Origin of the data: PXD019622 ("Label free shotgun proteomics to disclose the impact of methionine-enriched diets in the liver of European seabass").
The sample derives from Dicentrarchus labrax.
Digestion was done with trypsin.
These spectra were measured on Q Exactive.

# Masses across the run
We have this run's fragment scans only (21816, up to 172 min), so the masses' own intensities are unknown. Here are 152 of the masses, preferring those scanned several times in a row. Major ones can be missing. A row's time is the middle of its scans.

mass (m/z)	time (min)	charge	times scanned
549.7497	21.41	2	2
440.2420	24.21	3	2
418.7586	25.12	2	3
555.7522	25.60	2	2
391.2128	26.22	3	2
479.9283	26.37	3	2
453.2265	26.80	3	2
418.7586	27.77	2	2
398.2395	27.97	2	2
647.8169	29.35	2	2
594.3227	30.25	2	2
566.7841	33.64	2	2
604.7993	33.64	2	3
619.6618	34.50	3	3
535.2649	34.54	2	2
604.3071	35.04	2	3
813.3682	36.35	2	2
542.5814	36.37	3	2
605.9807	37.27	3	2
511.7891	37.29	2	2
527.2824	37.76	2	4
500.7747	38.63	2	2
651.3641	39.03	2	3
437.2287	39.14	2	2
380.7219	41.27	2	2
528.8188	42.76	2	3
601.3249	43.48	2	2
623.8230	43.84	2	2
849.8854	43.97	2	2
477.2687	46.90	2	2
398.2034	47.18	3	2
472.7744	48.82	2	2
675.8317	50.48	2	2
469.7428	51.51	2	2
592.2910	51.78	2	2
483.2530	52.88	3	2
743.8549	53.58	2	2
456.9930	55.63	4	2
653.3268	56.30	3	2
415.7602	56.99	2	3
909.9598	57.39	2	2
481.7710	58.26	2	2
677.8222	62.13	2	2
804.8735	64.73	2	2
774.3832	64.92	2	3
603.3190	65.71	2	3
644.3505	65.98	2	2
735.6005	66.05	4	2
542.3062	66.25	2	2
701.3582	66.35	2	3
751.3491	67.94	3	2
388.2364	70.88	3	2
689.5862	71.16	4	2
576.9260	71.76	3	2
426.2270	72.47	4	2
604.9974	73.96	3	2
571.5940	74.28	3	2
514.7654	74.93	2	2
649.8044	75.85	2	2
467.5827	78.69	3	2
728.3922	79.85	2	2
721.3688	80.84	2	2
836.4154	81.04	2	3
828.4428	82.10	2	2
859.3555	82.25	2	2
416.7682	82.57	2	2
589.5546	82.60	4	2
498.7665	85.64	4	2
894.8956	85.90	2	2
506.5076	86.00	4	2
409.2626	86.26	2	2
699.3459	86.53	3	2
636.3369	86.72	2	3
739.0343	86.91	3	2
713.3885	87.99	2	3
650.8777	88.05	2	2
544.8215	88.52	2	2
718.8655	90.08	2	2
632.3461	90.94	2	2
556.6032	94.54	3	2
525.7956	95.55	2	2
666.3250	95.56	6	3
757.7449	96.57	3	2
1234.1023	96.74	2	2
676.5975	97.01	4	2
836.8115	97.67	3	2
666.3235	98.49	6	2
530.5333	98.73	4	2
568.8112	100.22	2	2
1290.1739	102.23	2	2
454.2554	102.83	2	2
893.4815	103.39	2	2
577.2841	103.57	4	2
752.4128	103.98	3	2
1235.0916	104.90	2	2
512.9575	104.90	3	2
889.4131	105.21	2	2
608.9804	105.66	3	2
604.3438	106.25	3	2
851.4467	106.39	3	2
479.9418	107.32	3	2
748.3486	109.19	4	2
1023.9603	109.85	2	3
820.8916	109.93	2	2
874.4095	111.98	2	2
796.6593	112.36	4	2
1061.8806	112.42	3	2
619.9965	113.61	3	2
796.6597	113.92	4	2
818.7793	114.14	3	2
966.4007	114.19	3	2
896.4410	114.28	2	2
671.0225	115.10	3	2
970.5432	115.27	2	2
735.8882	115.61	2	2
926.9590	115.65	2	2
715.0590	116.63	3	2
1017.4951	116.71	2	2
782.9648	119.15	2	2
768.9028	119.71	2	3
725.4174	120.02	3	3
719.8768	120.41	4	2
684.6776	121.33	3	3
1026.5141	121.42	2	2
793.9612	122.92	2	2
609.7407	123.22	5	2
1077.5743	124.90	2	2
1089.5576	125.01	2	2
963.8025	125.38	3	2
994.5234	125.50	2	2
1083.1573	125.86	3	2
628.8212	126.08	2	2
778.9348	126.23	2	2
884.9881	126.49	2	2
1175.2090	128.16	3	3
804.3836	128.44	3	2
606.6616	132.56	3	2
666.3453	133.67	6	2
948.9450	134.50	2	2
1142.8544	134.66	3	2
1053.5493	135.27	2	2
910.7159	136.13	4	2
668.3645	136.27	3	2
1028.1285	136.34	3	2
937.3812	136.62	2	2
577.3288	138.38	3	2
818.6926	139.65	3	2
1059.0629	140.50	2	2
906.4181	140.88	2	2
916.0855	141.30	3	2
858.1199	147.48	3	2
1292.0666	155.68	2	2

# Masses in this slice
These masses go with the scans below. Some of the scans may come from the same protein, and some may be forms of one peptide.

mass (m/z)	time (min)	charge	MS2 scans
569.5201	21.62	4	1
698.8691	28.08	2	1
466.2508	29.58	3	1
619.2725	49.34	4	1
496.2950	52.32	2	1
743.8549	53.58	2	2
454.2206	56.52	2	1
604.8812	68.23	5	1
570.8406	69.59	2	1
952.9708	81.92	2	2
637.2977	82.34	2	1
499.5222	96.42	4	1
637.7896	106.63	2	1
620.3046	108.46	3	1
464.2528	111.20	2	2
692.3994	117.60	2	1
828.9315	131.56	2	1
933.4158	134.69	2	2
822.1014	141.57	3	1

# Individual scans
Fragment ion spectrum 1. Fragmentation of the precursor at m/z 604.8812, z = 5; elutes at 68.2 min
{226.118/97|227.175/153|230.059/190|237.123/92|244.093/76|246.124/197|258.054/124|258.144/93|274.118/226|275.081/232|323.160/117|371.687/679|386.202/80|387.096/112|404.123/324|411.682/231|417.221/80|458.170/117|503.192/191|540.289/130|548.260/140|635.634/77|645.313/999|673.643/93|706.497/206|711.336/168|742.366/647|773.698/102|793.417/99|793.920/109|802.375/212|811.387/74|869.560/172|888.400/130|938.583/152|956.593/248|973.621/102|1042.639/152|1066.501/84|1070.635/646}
Likeliest peptide: C[Carbamidomethyl]NEVISWLDKNQTAERDEYEHQQK
Certainty: 0.90
From: Heat shock protein 8 (A0A8P4KLS4)
Peaks accounted for: y4 = 540.289, y14^2 = 888.400, y16^3 = 673.643, y17^2 = 1066.501, y17^3 = 711.336, y19^3 = 802.375, b2 = 275.081, b3 = 404.123, b4 = 503.192, y2-17 = 258.144, y3-17 = 386.202, b2-17 = 258.054, b3-17 = 387.096

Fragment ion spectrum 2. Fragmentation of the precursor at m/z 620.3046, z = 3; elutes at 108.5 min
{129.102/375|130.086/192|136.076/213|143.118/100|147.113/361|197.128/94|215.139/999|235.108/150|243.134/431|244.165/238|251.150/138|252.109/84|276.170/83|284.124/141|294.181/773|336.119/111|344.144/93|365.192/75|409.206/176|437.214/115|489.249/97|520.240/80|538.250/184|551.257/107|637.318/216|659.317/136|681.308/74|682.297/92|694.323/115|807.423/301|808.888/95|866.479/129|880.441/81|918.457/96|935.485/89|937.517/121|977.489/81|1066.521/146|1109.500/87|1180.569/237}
Likeliest peptide: LEDLAFDQEQTHRTR
Certainty: 0.40
Runners-up: RGFHC[Carbamidomethyl]ESSAHWPIFK, probability 0.15
From: Protein bicaudal D homolog 1-like (LOC127358715, A0A8P4FY85), if the peptide is right
Fragments explained for the first candidate: y2 = 276.170, y10^2 = 659.317, y13^2 = 808.888, b2 = 243.134, a2 = 215.139

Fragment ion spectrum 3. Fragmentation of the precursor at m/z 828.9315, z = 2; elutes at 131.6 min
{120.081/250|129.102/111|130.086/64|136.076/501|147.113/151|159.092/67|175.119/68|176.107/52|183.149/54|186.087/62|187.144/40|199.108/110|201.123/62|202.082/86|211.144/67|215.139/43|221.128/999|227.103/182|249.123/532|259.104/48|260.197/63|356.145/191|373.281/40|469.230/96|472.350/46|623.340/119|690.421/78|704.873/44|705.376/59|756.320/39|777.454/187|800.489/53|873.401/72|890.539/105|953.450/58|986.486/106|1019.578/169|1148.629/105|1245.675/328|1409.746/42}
Likeliest peptide: TFYPEEISSMVLLK
Certainty: 0.50
Runners-up: TFYPEEISSMVLIK, probability 0.50
From: a variant or close relative of Heat shock protein 8 (A0A8P4KLS4)
Fragments explained for the first candidate: y1 = 147.113, y2 = 260.197, y3 = 373.281, y4 = 472.350, y6 = 690.421, y7 = 777.454, y8 = 890.539, y9 = 1019.578, y10 = 1148.629, y11 = 1245.675, y11^2 = 623.340, y12^2 = 704.873, b2 = 249.123, y1-18 = 129.102, y1-17 = 130.086, a2 = 221.128, PE-28 internal = 199.108, IS internal = 201.123, PE internal = 227.103, PEE internal = 356.145, PEEI internal = 469.230, immonium F = 120.081, immonium Y = 136.076, y12^2 13C = 705.376

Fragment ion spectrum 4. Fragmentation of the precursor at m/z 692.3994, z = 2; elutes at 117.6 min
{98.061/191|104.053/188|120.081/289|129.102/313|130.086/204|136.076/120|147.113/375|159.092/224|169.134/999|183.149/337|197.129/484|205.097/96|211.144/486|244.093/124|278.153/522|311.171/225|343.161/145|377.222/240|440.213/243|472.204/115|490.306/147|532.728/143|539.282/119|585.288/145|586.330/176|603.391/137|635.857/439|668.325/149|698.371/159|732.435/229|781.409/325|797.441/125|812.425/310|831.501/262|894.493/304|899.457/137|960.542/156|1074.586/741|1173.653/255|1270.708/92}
Likeliest peptide: IPVNEVELLVMK
Certainty: 0.99
From: 26S proteasome non-ATPase regulatory subunit 13 (psmd13, A0A8P4KGT8)
Peaks accounted for: y1 = 147.113, y2 = 278.153, y3 = 377.222, y4 = 490.306, y5 = 603.391, y6 = 732.435, y7 = 831.501, y8 = 960.542, y9 = 1074.586, y10 = 1173.653, y11 = 1270.708, y11^2 = 635.857, b2 = 211.144, b7 = 781.409, b8 = 894.493, y1-18 = 129.102, y1-17 = 130.086, a2 = 183.149, PV-28 internal = 169.134, PV internal = 197.129, NE internal = 244.093, PVN internal = 311.171, VNE internal = 343.161, PVNE internal = 440.213, NEVE internal = 472.204, PVNEV internal = 539.282, PVNEVE internal = 668.325, immonium M = 104.053

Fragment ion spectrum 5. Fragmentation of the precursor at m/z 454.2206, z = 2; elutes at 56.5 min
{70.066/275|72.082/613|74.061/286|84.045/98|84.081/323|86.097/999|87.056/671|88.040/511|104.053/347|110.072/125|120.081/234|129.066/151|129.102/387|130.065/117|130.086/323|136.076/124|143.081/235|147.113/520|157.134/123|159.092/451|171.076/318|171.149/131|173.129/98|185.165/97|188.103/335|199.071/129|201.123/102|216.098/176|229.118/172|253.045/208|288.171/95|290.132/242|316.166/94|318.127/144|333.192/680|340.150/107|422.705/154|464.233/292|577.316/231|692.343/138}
Likeliest peptide: NTDLMWK
Certainty: 0.99
From: Dihydropteridine reductase (A0A8C4FEM5)
Peaks accounted for: y1 = 147.113, y2 = 333.192, y3 = 464.233, y4 = 577.316, y5 = 692.343, b2 = 216.098, y1-18 = 129.102, y1-17 = 130.086, y2-17 = 316.166, b2-17 = 199.071, a1 = 87.056, a2 = 188.103, DL-28 internal = 201.123, DL internal = 229.118, MW-28 internal = 290.132, MW internal = 318.127, immonium T = 74.061, immonium K-17 = 84.081, immonium L/I = 86.097, immonium D = 88.040, immonium M = 104.053, immonium W = 159.092

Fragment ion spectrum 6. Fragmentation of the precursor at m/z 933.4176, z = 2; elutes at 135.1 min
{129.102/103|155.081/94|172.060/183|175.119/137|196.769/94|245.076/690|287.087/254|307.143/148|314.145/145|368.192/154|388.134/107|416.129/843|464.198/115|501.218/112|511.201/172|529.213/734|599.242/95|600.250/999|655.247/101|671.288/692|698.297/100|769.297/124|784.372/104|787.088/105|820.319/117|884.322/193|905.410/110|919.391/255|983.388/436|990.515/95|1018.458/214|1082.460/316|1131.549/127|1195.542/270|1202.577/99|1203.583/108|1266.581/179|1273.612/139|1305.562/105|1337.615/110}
Likeliest peptide: [Acetyl]-EDEIAALVVDNGSGM[Oxidation]C[Carbamidomethyl]K
Certainty: 0.99
From: Actin (Q6YI33)
Peaks accounted for: y2 = 307.143, y4 = 511.201, y6 = 655.247, y7 = 769.297, y8 = 884.322, y9 = 983.388, y10 = 1082.460, y11 = 1195.542, y12 = 1266.581, y13 = 1337.615, b1 = 172.060, b2 = 287.087, b3 = 416.129, b4 = 529.213, b5 = 600.250, b6 = 671.288, b7 = 784.372, y1-18 = 129.102, y8-64 = 820.319, y9-64 = 919.391, y10-64 = 1018.458, y11-64 = 1131.549, y12-64 = 1202.577, y13-64 = 1273.612, a3 = 388.134, a4 = 501.218, DE internal = 245.076, y12-64 13C = 1203.583

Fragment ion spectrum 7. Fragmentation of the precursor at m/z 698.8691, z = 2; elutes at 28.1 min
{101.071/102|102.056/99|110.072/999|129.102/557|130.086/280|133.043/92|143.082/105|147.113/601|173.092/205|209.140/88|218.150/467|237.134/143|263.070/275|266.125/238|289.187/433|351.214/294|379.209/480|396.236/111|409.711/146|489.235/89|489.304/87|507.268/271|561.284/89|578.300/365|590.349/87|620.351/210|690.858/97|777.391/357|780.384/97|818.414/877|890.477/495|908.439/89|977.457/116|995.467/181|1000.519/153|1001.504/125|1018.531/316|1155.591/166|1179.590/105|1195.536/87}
Likeliest peptide: AAVHQLC[Carbamidomethyl]QSLAAK
Certainty: 0.99
From: Dihydropteridine reductase (A0A8C4FEM5)
Peaks accounted for: y1 = 147.113, y2 = 218.150, y3 = 289.187, y5 = 489.304, y7 = 777.391, y8 = 890.477, y9 = 1018.531, y10 = 1155.591, y10^2 = 578.300, b2 = 143.082, b4 = 379.209, b5 = 507.268, b6 = 620.351, b7 = 780.384, b8 = 908.439, b9 = 995.467, b11 = 1179.590, y1-18 = 129.102, y1-17 = 130.086, y9-18 = 1000.519, y9-17 = 1001.504, b9-18 = 977.457, b9-18^2 = 489.235, a4 = 351.214, VH-28 internal = 209.140, VH internal = 237.134, HQ internal = 266.125, immonium Q = 101.071, immonium H = 110.072, immonium C(cam) = 133.043

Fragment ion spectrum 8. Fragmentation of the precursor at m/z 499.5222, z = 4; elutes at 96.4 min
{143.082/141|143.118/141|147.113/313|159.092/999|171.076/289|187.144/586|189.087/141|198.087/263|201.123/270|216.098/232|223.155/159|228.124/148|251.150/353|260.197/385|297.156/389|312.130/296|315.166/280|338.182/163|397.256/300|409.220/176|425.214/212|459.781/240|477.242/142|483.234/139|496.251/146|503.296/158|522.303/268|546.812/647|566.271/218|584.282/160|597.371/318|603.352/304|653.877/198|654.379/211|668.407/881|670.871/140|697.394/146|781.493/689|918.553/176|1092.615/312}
Likeliest peptide: QSVWTSTISSHLASLHLK
Certainty: 0.99
From: Dihydropteridine reductase (A0A8C4FEM5)
Peaks accounted for: y1 = 147.113, y2 = 260.197, y3 = 397.256, y5 = 597.371, y6 = 668.407, y7 = 781.493, y8 = 918.553, y8^2 = 459.781, y9^2 = 503.296, y10 = 1092.615, y10^2 = 546.812, y11^2 = 603.352, y12^2 = 653.877, y13^2 = 697.394, b2 = 216.098, b3 = 315.166, b2-18 = 198.087, b3-18 = 297.156, b4-18 = 483.234, b5-18 = 584.282, TS-18 internal = 171.076, TS internal = 189.087, IS internal = 201.123, HL-28 internal = 223.155, HL internal = 251.150, SSH internal = 312.130, SHL internal = 338.182, SHLA internal = 409.220, ISSH internal = 425.214, immonium W = 159.092, y12^2 13C = 654.379

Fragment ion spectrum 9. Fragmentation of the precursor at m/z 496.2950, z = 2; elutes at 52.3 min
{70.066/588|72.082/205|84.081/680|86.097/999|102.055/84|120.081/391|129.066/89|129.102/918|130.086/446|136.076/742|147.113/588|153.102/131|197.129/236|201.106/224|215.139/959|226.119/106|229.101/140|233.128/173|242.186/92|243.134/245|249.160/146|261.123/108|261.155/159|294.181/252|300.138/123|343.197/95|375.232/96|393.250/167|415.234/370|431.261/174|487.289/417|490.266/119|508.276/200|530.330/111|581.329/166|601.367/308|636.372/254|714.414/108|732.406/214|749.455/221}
Likeliest peptide: EIIKDVFK
Certainty: 0.99
From: 5-formyltetrahydrofolate cyclo-ligase (mthfs, A0A8P4KKE0)
Peaks accounted for: y1 = 147.113, y2 = 294.181, y3 = 393.250, y4 = 508.276, y5 = 636.372, y6 = 749.455, y6^2 = 375.232, b2 = 243.134, y1-18 = 129.102, y1-17 = 130.086, y4-18 = 490.266, b5-18 = 581.329, a1 = 102.055, a2 = 215.139, precursor-18^2 = 487.289, IK internal = 242.186, KDV internal = 343.197, immonium V = 72.082, immonium K-17 = 84.081, immonium L/I = 86.097, immonium F = 120.081

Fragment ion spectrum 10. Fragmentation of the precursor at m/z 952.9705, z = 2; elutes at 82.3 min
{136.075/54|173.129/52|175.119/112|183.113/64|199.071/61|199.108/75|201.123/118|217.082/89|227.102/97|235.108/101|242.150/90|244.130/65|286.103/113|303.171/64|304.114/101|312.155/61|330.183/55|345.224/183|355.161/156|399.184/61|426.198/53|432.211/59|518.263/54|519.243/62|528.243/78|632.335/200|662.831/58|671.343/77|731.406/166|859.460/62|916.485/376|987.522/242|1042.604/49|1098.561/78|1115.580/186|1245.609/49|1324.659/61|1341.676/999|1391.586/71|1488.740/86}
Likeliest peptide: LSESFPEQAGQVTADVAR
Certainty: 0.99
From: Dihydropteridine reductase (A0A8C4FEM5)
Peaks accounted for: y1 = 175.119, y3 = 345.224, y6 = 632.335, y7 = 731.406, y8 = 859.460, y9 = 916.485, y10 = 987.522, y11 = 1115.580, y13 = 1341.676, y13^2 = 671.343, y14 = 1488.740, b2 = 201.123, y11-17 = 1098.561, y13-17 = 1324.659, y13-17^2 = 662.831, b2-18 = 183.113, b3-18 = 312.155, b4-18 = 399.184, a2 = 173.129, SE-18 internal = 199.071, PE-28 internal = 199.108, SE internal = 217.082, PE internal = 227.102, SF internal = 235.108, SES-18 internal = 286.103, SES internal = 304.114, PEQ internal = 355.161, PEQA internal = 426.198

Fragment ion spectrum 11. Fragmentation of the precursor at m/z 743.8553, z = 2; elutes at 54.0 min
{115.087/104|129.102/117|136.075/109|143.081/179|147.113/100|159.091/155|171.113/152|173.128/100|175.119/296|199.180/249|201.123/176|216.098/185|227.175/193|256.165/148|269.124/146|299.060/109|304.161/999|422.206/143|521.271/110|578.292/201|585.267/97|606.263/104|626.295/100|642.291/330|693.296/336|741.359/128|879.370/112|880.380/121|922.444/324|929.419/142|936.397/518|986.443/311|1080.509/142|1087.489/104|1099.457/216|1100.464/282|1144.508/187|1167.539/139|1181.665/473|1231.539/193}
Likeliest peptide: AALSGTGGMVGYGM[Oxidation]AK
Certainty: 0.99
From: Dihydropteridine reductase (A0A8C4FEM5)
Peaks accounted for: y1 = 147.113, y4 = 422.206, y5 = 585.267, y6 = 642.291, y7 = 741.359, y9 = 929.419, y10 = 986.443, y11 = 1087.489, y12 = 1144.508, y13 = 1231.539, b2 = 143.081, b3 = 256.165, y1-18 = 129.102, y2-17 = 201.123, y5-64 = 521.271, y6-64 = 578.292, y10-64 = 922.444, y12-64 = 1080.509, y13-64 = 1167.539, a2 = 115.087, GTG internal = 216.098, immonium Y = 136.075

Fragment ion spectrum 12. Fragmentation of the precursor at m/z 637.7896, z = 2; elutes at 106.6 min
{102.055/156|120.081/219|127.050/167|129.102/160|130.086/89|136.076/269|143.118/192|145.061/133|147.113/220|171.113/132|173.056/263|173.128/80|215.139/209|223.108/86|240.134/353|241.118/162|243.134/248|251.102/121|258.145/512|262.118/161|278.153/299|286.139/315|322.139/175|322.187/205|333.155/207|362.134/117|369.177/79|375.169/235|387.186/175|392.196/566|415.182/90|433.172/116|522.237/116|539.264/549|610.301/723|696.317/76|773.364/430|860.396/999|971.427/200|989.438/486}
Likeliest peptide: N[Deamidated]GLESYAFNMK
Certainty: 0.98
From: Heat shock protein 8 (A0A8P4KLS4)
Peaks accounted for: y1 = 147.113, y2 = 278.153, y3 = 392.196, y4 = 539.264, y5 = 610.301, y6 = 773.364, y6^2 = 387.186, y7 = 860.396, y8 = 989.438, b2 = 173.056, b3 = 286.139, b4 = 415.182, y1-18 = 129.102, y1-17 = 130.086, y3-17 = 375.169, y4-17 = 522.237, y8-18 = 971.427, a2 = 145.061, a3 = 258.145, GL-28 internal = 143.118, GL internal = 171.113, LE-28 internal = 215.139, SY-28 internal = 223.108, LE internal = 243.134, SY internal = 251.102, FN internal = 262.118, SYA internal = 322.139, AFN internal = 333.155, immonium E = 102.055, immonium F = 120.081, immonium Y = 136.076

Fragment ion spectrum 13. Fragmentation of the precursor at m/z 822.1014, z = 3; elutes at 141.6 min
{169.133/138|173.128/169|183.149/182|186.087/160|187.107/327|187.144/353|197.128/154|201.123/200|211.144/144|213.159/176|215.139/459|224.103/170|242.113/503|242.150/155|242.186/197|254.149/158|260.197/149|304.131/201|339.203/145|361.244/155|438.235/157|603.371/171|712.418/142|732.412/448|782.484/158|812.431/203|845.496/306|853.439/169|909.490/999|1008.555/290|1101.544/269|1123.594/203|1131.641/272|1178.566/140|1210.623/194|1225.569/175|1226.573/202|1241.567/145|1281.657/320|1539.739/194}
Likeliest peptide: KLIEEVEEMLNNLPGVTSVHGR
Certainty: 0.60
From: 26S proteasome non-ATPase regulatory subunit 13 (psmd13, A0A8P4KGT8), if the peptide is right
Peaks accounted for: y8 = 812.431, y9 = 909.490, b2 = 242.186, b6 = 712.418, b9 = 1101.544, b3-18^2 = 169.133, PGV internal = 254.149

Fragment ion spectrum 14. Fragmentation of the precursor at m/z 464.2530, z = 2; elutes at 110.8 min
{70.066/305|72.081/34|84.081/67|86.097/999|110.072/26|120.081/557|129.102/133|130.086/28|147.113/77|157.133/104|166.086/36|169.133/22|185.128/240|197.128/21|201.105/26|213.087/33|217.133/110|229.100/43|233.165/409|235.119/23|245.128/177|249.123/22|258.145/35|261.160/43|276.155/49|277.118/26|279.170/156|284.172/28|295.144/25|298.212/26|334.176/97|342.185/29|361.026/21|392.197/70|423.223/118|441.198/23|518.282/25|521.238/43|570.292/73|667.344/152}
Likeliest peptide: LFPFFEK
Certainty: 0.99
From: Epoxide hydrolase (ephx5, A0A8C4D8I4)
Peaks accounted for: y1 = 147.113, y2 = 276.155, y3 = 423.223, y4 = 570.292, y5 = 667.344, y5^2 = 334.176, b2 = 261.160, y1-18 = 129.102, y1-17 = 130.086, y2-18 = 258.145, a2 = 233.165, FP-28 internal = 217.133, FP internal = 245.128, FE-28 internal = 249.123, FE internal = 277.118, FF internal = 295.144, FPF internal = 392.197, PFFE internal = 521.238, immonium P = 70.066, immonium K-17 = 84.081, immonium L/I = 86.097, immonium F = 120.081

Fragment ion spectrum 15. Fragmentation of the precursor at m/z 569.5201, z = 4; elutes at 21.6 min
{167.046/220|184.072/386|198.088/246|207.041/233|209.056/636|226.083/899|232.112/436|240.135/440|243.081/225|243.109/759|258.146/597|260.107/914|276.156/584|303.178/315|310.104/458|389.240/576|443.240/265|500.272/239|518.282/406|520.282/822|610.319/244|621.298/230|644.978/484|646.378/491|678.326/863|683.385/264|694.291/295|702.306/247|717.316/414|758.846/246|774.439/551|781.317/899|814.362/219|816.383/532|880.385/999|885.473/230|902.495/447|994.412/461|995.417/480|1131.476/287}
Likeliest peptide: NQTAERDEYEHQQKELEK
Certainty: 0.90
From: Heat shock protein 8 (A0A8P4KLS4)
Peaks accounted for: y2 = 276.156, y3 = 389.240, y4 = 518.282, y5 = 646.378, y6 = 774.439, y7 = 902.495, y8^2 = 520.282, y16^3 = 678.326, b2 = 243.109, y2-18 = 258.146, y4-18 = 500.272, y7-17 = 885.473, y7-17^2 = 443.240, b2-17 = 226.083

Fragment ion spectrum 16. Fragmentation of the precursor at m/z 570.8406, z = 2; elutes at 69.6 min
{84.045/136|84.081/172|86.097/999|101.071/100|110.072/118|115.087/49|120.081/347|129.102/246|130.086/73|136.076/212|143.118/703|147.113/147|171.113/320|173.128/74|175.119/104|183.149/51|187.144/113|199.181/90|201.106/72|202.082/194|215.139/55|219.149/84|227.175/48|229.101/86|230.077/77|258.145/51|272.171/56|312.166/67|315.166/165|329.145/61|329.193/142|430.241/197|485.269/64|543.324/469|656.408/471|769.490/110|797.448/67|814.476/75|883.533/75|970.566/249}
Likeliest peptide: AVSNLILTGPR
Certainty: 0.99
From: DEP domain containing MTOR-interacting protein (deptor, A0A8C4DXV0)
Peaks accounted for: y1 = 175.119, y2 = 272.171, y3 = 329.193, y4 = 430.241, y5 = 543.324, y6 = 656.408, y7 = 769.490, y8 = 883.533, y9 = 970.566, b2 = 171.113, b3 = 258.145, b5 = 485.269, y3-17 = 312.166, a2 = 143.118, LT-28 internal = 187.144, LI-28 internal = 199.181, SN internal = 202.082, LT internal = 215.139, LI internal = 227.175, SNL internal = 315.166, immonium L/I = 86.097

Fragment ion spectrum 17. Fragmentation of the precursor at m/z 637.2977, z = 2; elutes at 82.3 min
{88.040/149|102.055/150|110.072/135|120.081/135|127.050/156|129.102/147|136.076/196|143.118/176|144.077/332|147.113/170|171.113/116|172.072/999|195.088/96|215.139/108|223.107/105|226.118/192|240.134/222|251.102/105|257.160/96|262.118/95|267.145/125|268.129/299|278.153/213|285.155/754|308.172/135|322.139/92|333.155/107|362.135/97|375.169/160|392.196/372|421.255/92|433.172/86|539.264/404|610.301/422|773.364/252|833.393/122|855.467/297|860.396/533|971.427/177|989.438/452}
Against scan 12, this peptide measures about 0.98 Da lighter. Recurring here: scan 12's y1, y2, y3, y4, y5, y6, y7 and y8. Moved by the same mass: scan 12's b2 to 172.072, b3 to 285.155.
Likeliest peptide: NGLESYAFNMK
Certainty: 0.99
From: Heat shock protein 8 (A0A8P4KLS4)
Peaks accounted for: y1 = 147.113, y2 = 278.153, y3 = 392.196, y4 = 539.264, y5 = 610.301, y6 = 773.364, y7 = 860.396, y8 = 989.438, b2 = 172.072, b3 = 285.155, y1-18 = 129.102, y3-17 = 375.169, y8-18 = 971.427, b3-18 = 267.145, b3-17 = 268.129, a2 = 144.077, a3 = 257.160, GL-28 internal = 143.118, GL internal = 171.113, SY-28 internal = 223.107, SY internal = 251.102, FN internal = 262.118, SYA internal = 322.139, AFN internal = 333.155, immonium E = 102.055, immonium F = 120.081, immonium Y = 136.076

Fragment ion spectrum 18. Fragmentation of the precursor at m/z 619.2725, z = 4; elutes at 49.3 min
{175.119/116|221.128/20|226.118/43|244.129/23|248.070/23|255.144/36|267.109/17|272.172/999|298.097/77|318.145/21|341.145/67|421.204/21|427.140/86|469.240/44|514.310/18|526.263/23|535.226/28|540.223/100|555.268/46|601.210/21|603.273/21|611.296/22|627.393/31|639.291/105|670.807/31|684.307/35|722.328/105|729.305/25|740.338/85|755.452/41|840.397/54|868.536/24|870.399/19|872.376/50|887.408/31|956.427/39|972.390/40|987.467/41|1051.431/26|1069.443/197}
Likeliest peptide: C[Carbamidomethyl]HELVTFSC[Carbamidomethyl]PGADKGPDTDDPR
Certainty: 0.99
From: Protein kinase C (prkcaa, A0A8C4HHG7)
Peaks accounted for: y1 = 175.119, y2 = 272.172, y5 = 603.273, y8 = 872.376, y13^2 = 670.807, b2 = 298.097, b3 = 427.140, b4 = 540.223, b5 = 639.291, b6 = 740.338, b7 = 887.408, y2-17 = 255.144, b6-18 = 722.328, b8-18 = 956.427, a5 = 611.296, PGA internal = 226.118, DK internal = 244.129, SC[Carbamidomethyl] internal = 248.070, HE internal = 267.109, PGAD internal = 341.145, PGADK internal = 469.240, PGADKG internal = 526.263

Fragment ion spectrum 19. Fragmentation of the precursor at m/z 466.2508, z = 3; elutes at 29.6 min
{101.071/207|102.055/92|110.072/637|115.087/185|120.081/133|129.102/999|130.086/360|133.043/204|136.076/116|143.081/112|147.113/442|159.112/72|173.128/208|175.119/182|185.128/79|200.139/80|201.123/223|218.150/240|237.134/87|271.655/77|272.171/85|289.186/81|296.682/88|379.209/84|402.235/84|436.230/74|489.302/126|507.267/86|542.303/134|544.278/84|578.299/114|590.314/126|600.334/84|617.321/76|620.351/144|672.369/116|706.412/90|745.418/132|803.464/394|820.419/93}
Same neutral mass as scan 7, in a different charge state. Shared peaks include scan 7's b4, b5, b6, y1, y2, y3, y5 and y10^2.
Likeliest peptide: AAVHQLC[Carbamidomethyl]QSLAAK
Certainty: 0.99
From: Dihydropteridine reductase (A0A8C4FEM5)
Peaks accounted for: y1 = 147.113, y2 = 218.150, y3 = 289.186, y5 = 489.302, y10^2 = 578.299, b2 = 143.081, b4 = 379.209, b5 = 507.267, b6 = 620.351, y1-18 = 129.102, y1-17 = 130.086, y2-18 = 200.139, y2-17 = 201.123, y6-17 = 600.334, a2 = 115.087, LA internal = 185.128, VH internal = 237.134, AVHQ internal = 436.230, immonium Q = 101.071, immonium H = 110.072, immonium C(cam) = 133.043

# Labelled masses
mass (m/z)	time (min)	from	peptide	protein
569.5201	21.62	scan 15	NQTAERDEYEHQQKELEK	Heat shock protein 8 (A0A8P4KLS4)
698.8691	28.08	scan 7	AAVHQLC[Carbamidomethyl]QSLAAK	Dihydropteridine reductase (A0A8C4FEM5)
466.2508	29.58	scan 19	AAVHQLC[Carbamidomethyl]QSLAAK	Dihydropteridine reductase (A0A8C4FEM5)
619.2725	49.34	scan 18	C[Carbamidomethyl]HELVTFSC[Carbamidomethyl]PGADKGPDTDDPR	prkcaa
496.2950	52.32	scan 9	EIIKDVFK	mthfs
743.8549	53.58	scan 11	AALSGTGGMVGYGM[Oxidation]AK	Dihydropteridine reductase (A0A8C4FEM5)
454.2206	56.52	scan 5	NTDLMWK	Dihydropteridine reductase (A0A8C4FEM5)
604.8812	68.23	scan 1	C[Carbamidomethyl]NEVISWLDKNQTAERDEYEHQQK	Heat shock protein 8 (A0A8P4KLS4)
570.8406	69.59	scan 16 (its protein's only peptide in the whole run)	AVSNLILTGPR	deptor (rests on one peptide)
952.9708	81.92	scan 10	LSESFPEQAGQVTADVAR	Dihydropteridine reductase (A0A8C4FEM5)
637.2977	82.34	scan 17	NGLESYAFNMK	Heat shock protein 8 (A0A8P4KLS4)
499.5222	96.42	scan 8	QSVWTSTISSHLASLHLK	Dihydropteridine reductase (A0A8C4FEM5)
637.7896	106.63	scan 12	N[Deamidated]GLESYAFNMK	Heat shock protein 8 (A0A8P4KLS4)
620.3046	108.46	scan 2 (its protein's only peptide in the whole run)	LEDLAFDQEQTHRTR (only a guess)	Protein bicaudal D homolog 1-like (A0A8P4FY85), if the peptide is right (rests on one peptide)
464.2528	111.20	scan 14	LFPFFEK	ephx5
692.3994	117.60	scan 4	IPVNEVELLVMK	psmd13
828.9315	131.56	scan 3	TFYPEEISSMVLLK (I or L uncertain)	a variant or close relative of Heat shock protein 8 (A0A8P4KLS4)
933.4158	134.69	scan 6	[Acetyl]-EDEIAALVVDNGSGM[Oxidation]C[Carbamidomethyl]K	Actin (Q6YI33)
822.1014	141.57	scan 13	KLIEEVEEMLNNLPGVTSVHGR (uncertain)	psmd13, if the peptide is right

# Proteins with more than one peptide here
- Scans 1, 3, 12, 15 and 17: 4 peptides of Heat shock protein 8 (A0A8P4KLS4) or of its close relatives.
- Scans 5, 7, 8, 10, 11 and 19: 5 peptides of Dihydropteridine reductase (A0A8C4FEM5). These scans cover residues 50-67, 97-121 and 133-161 of its 237 residues.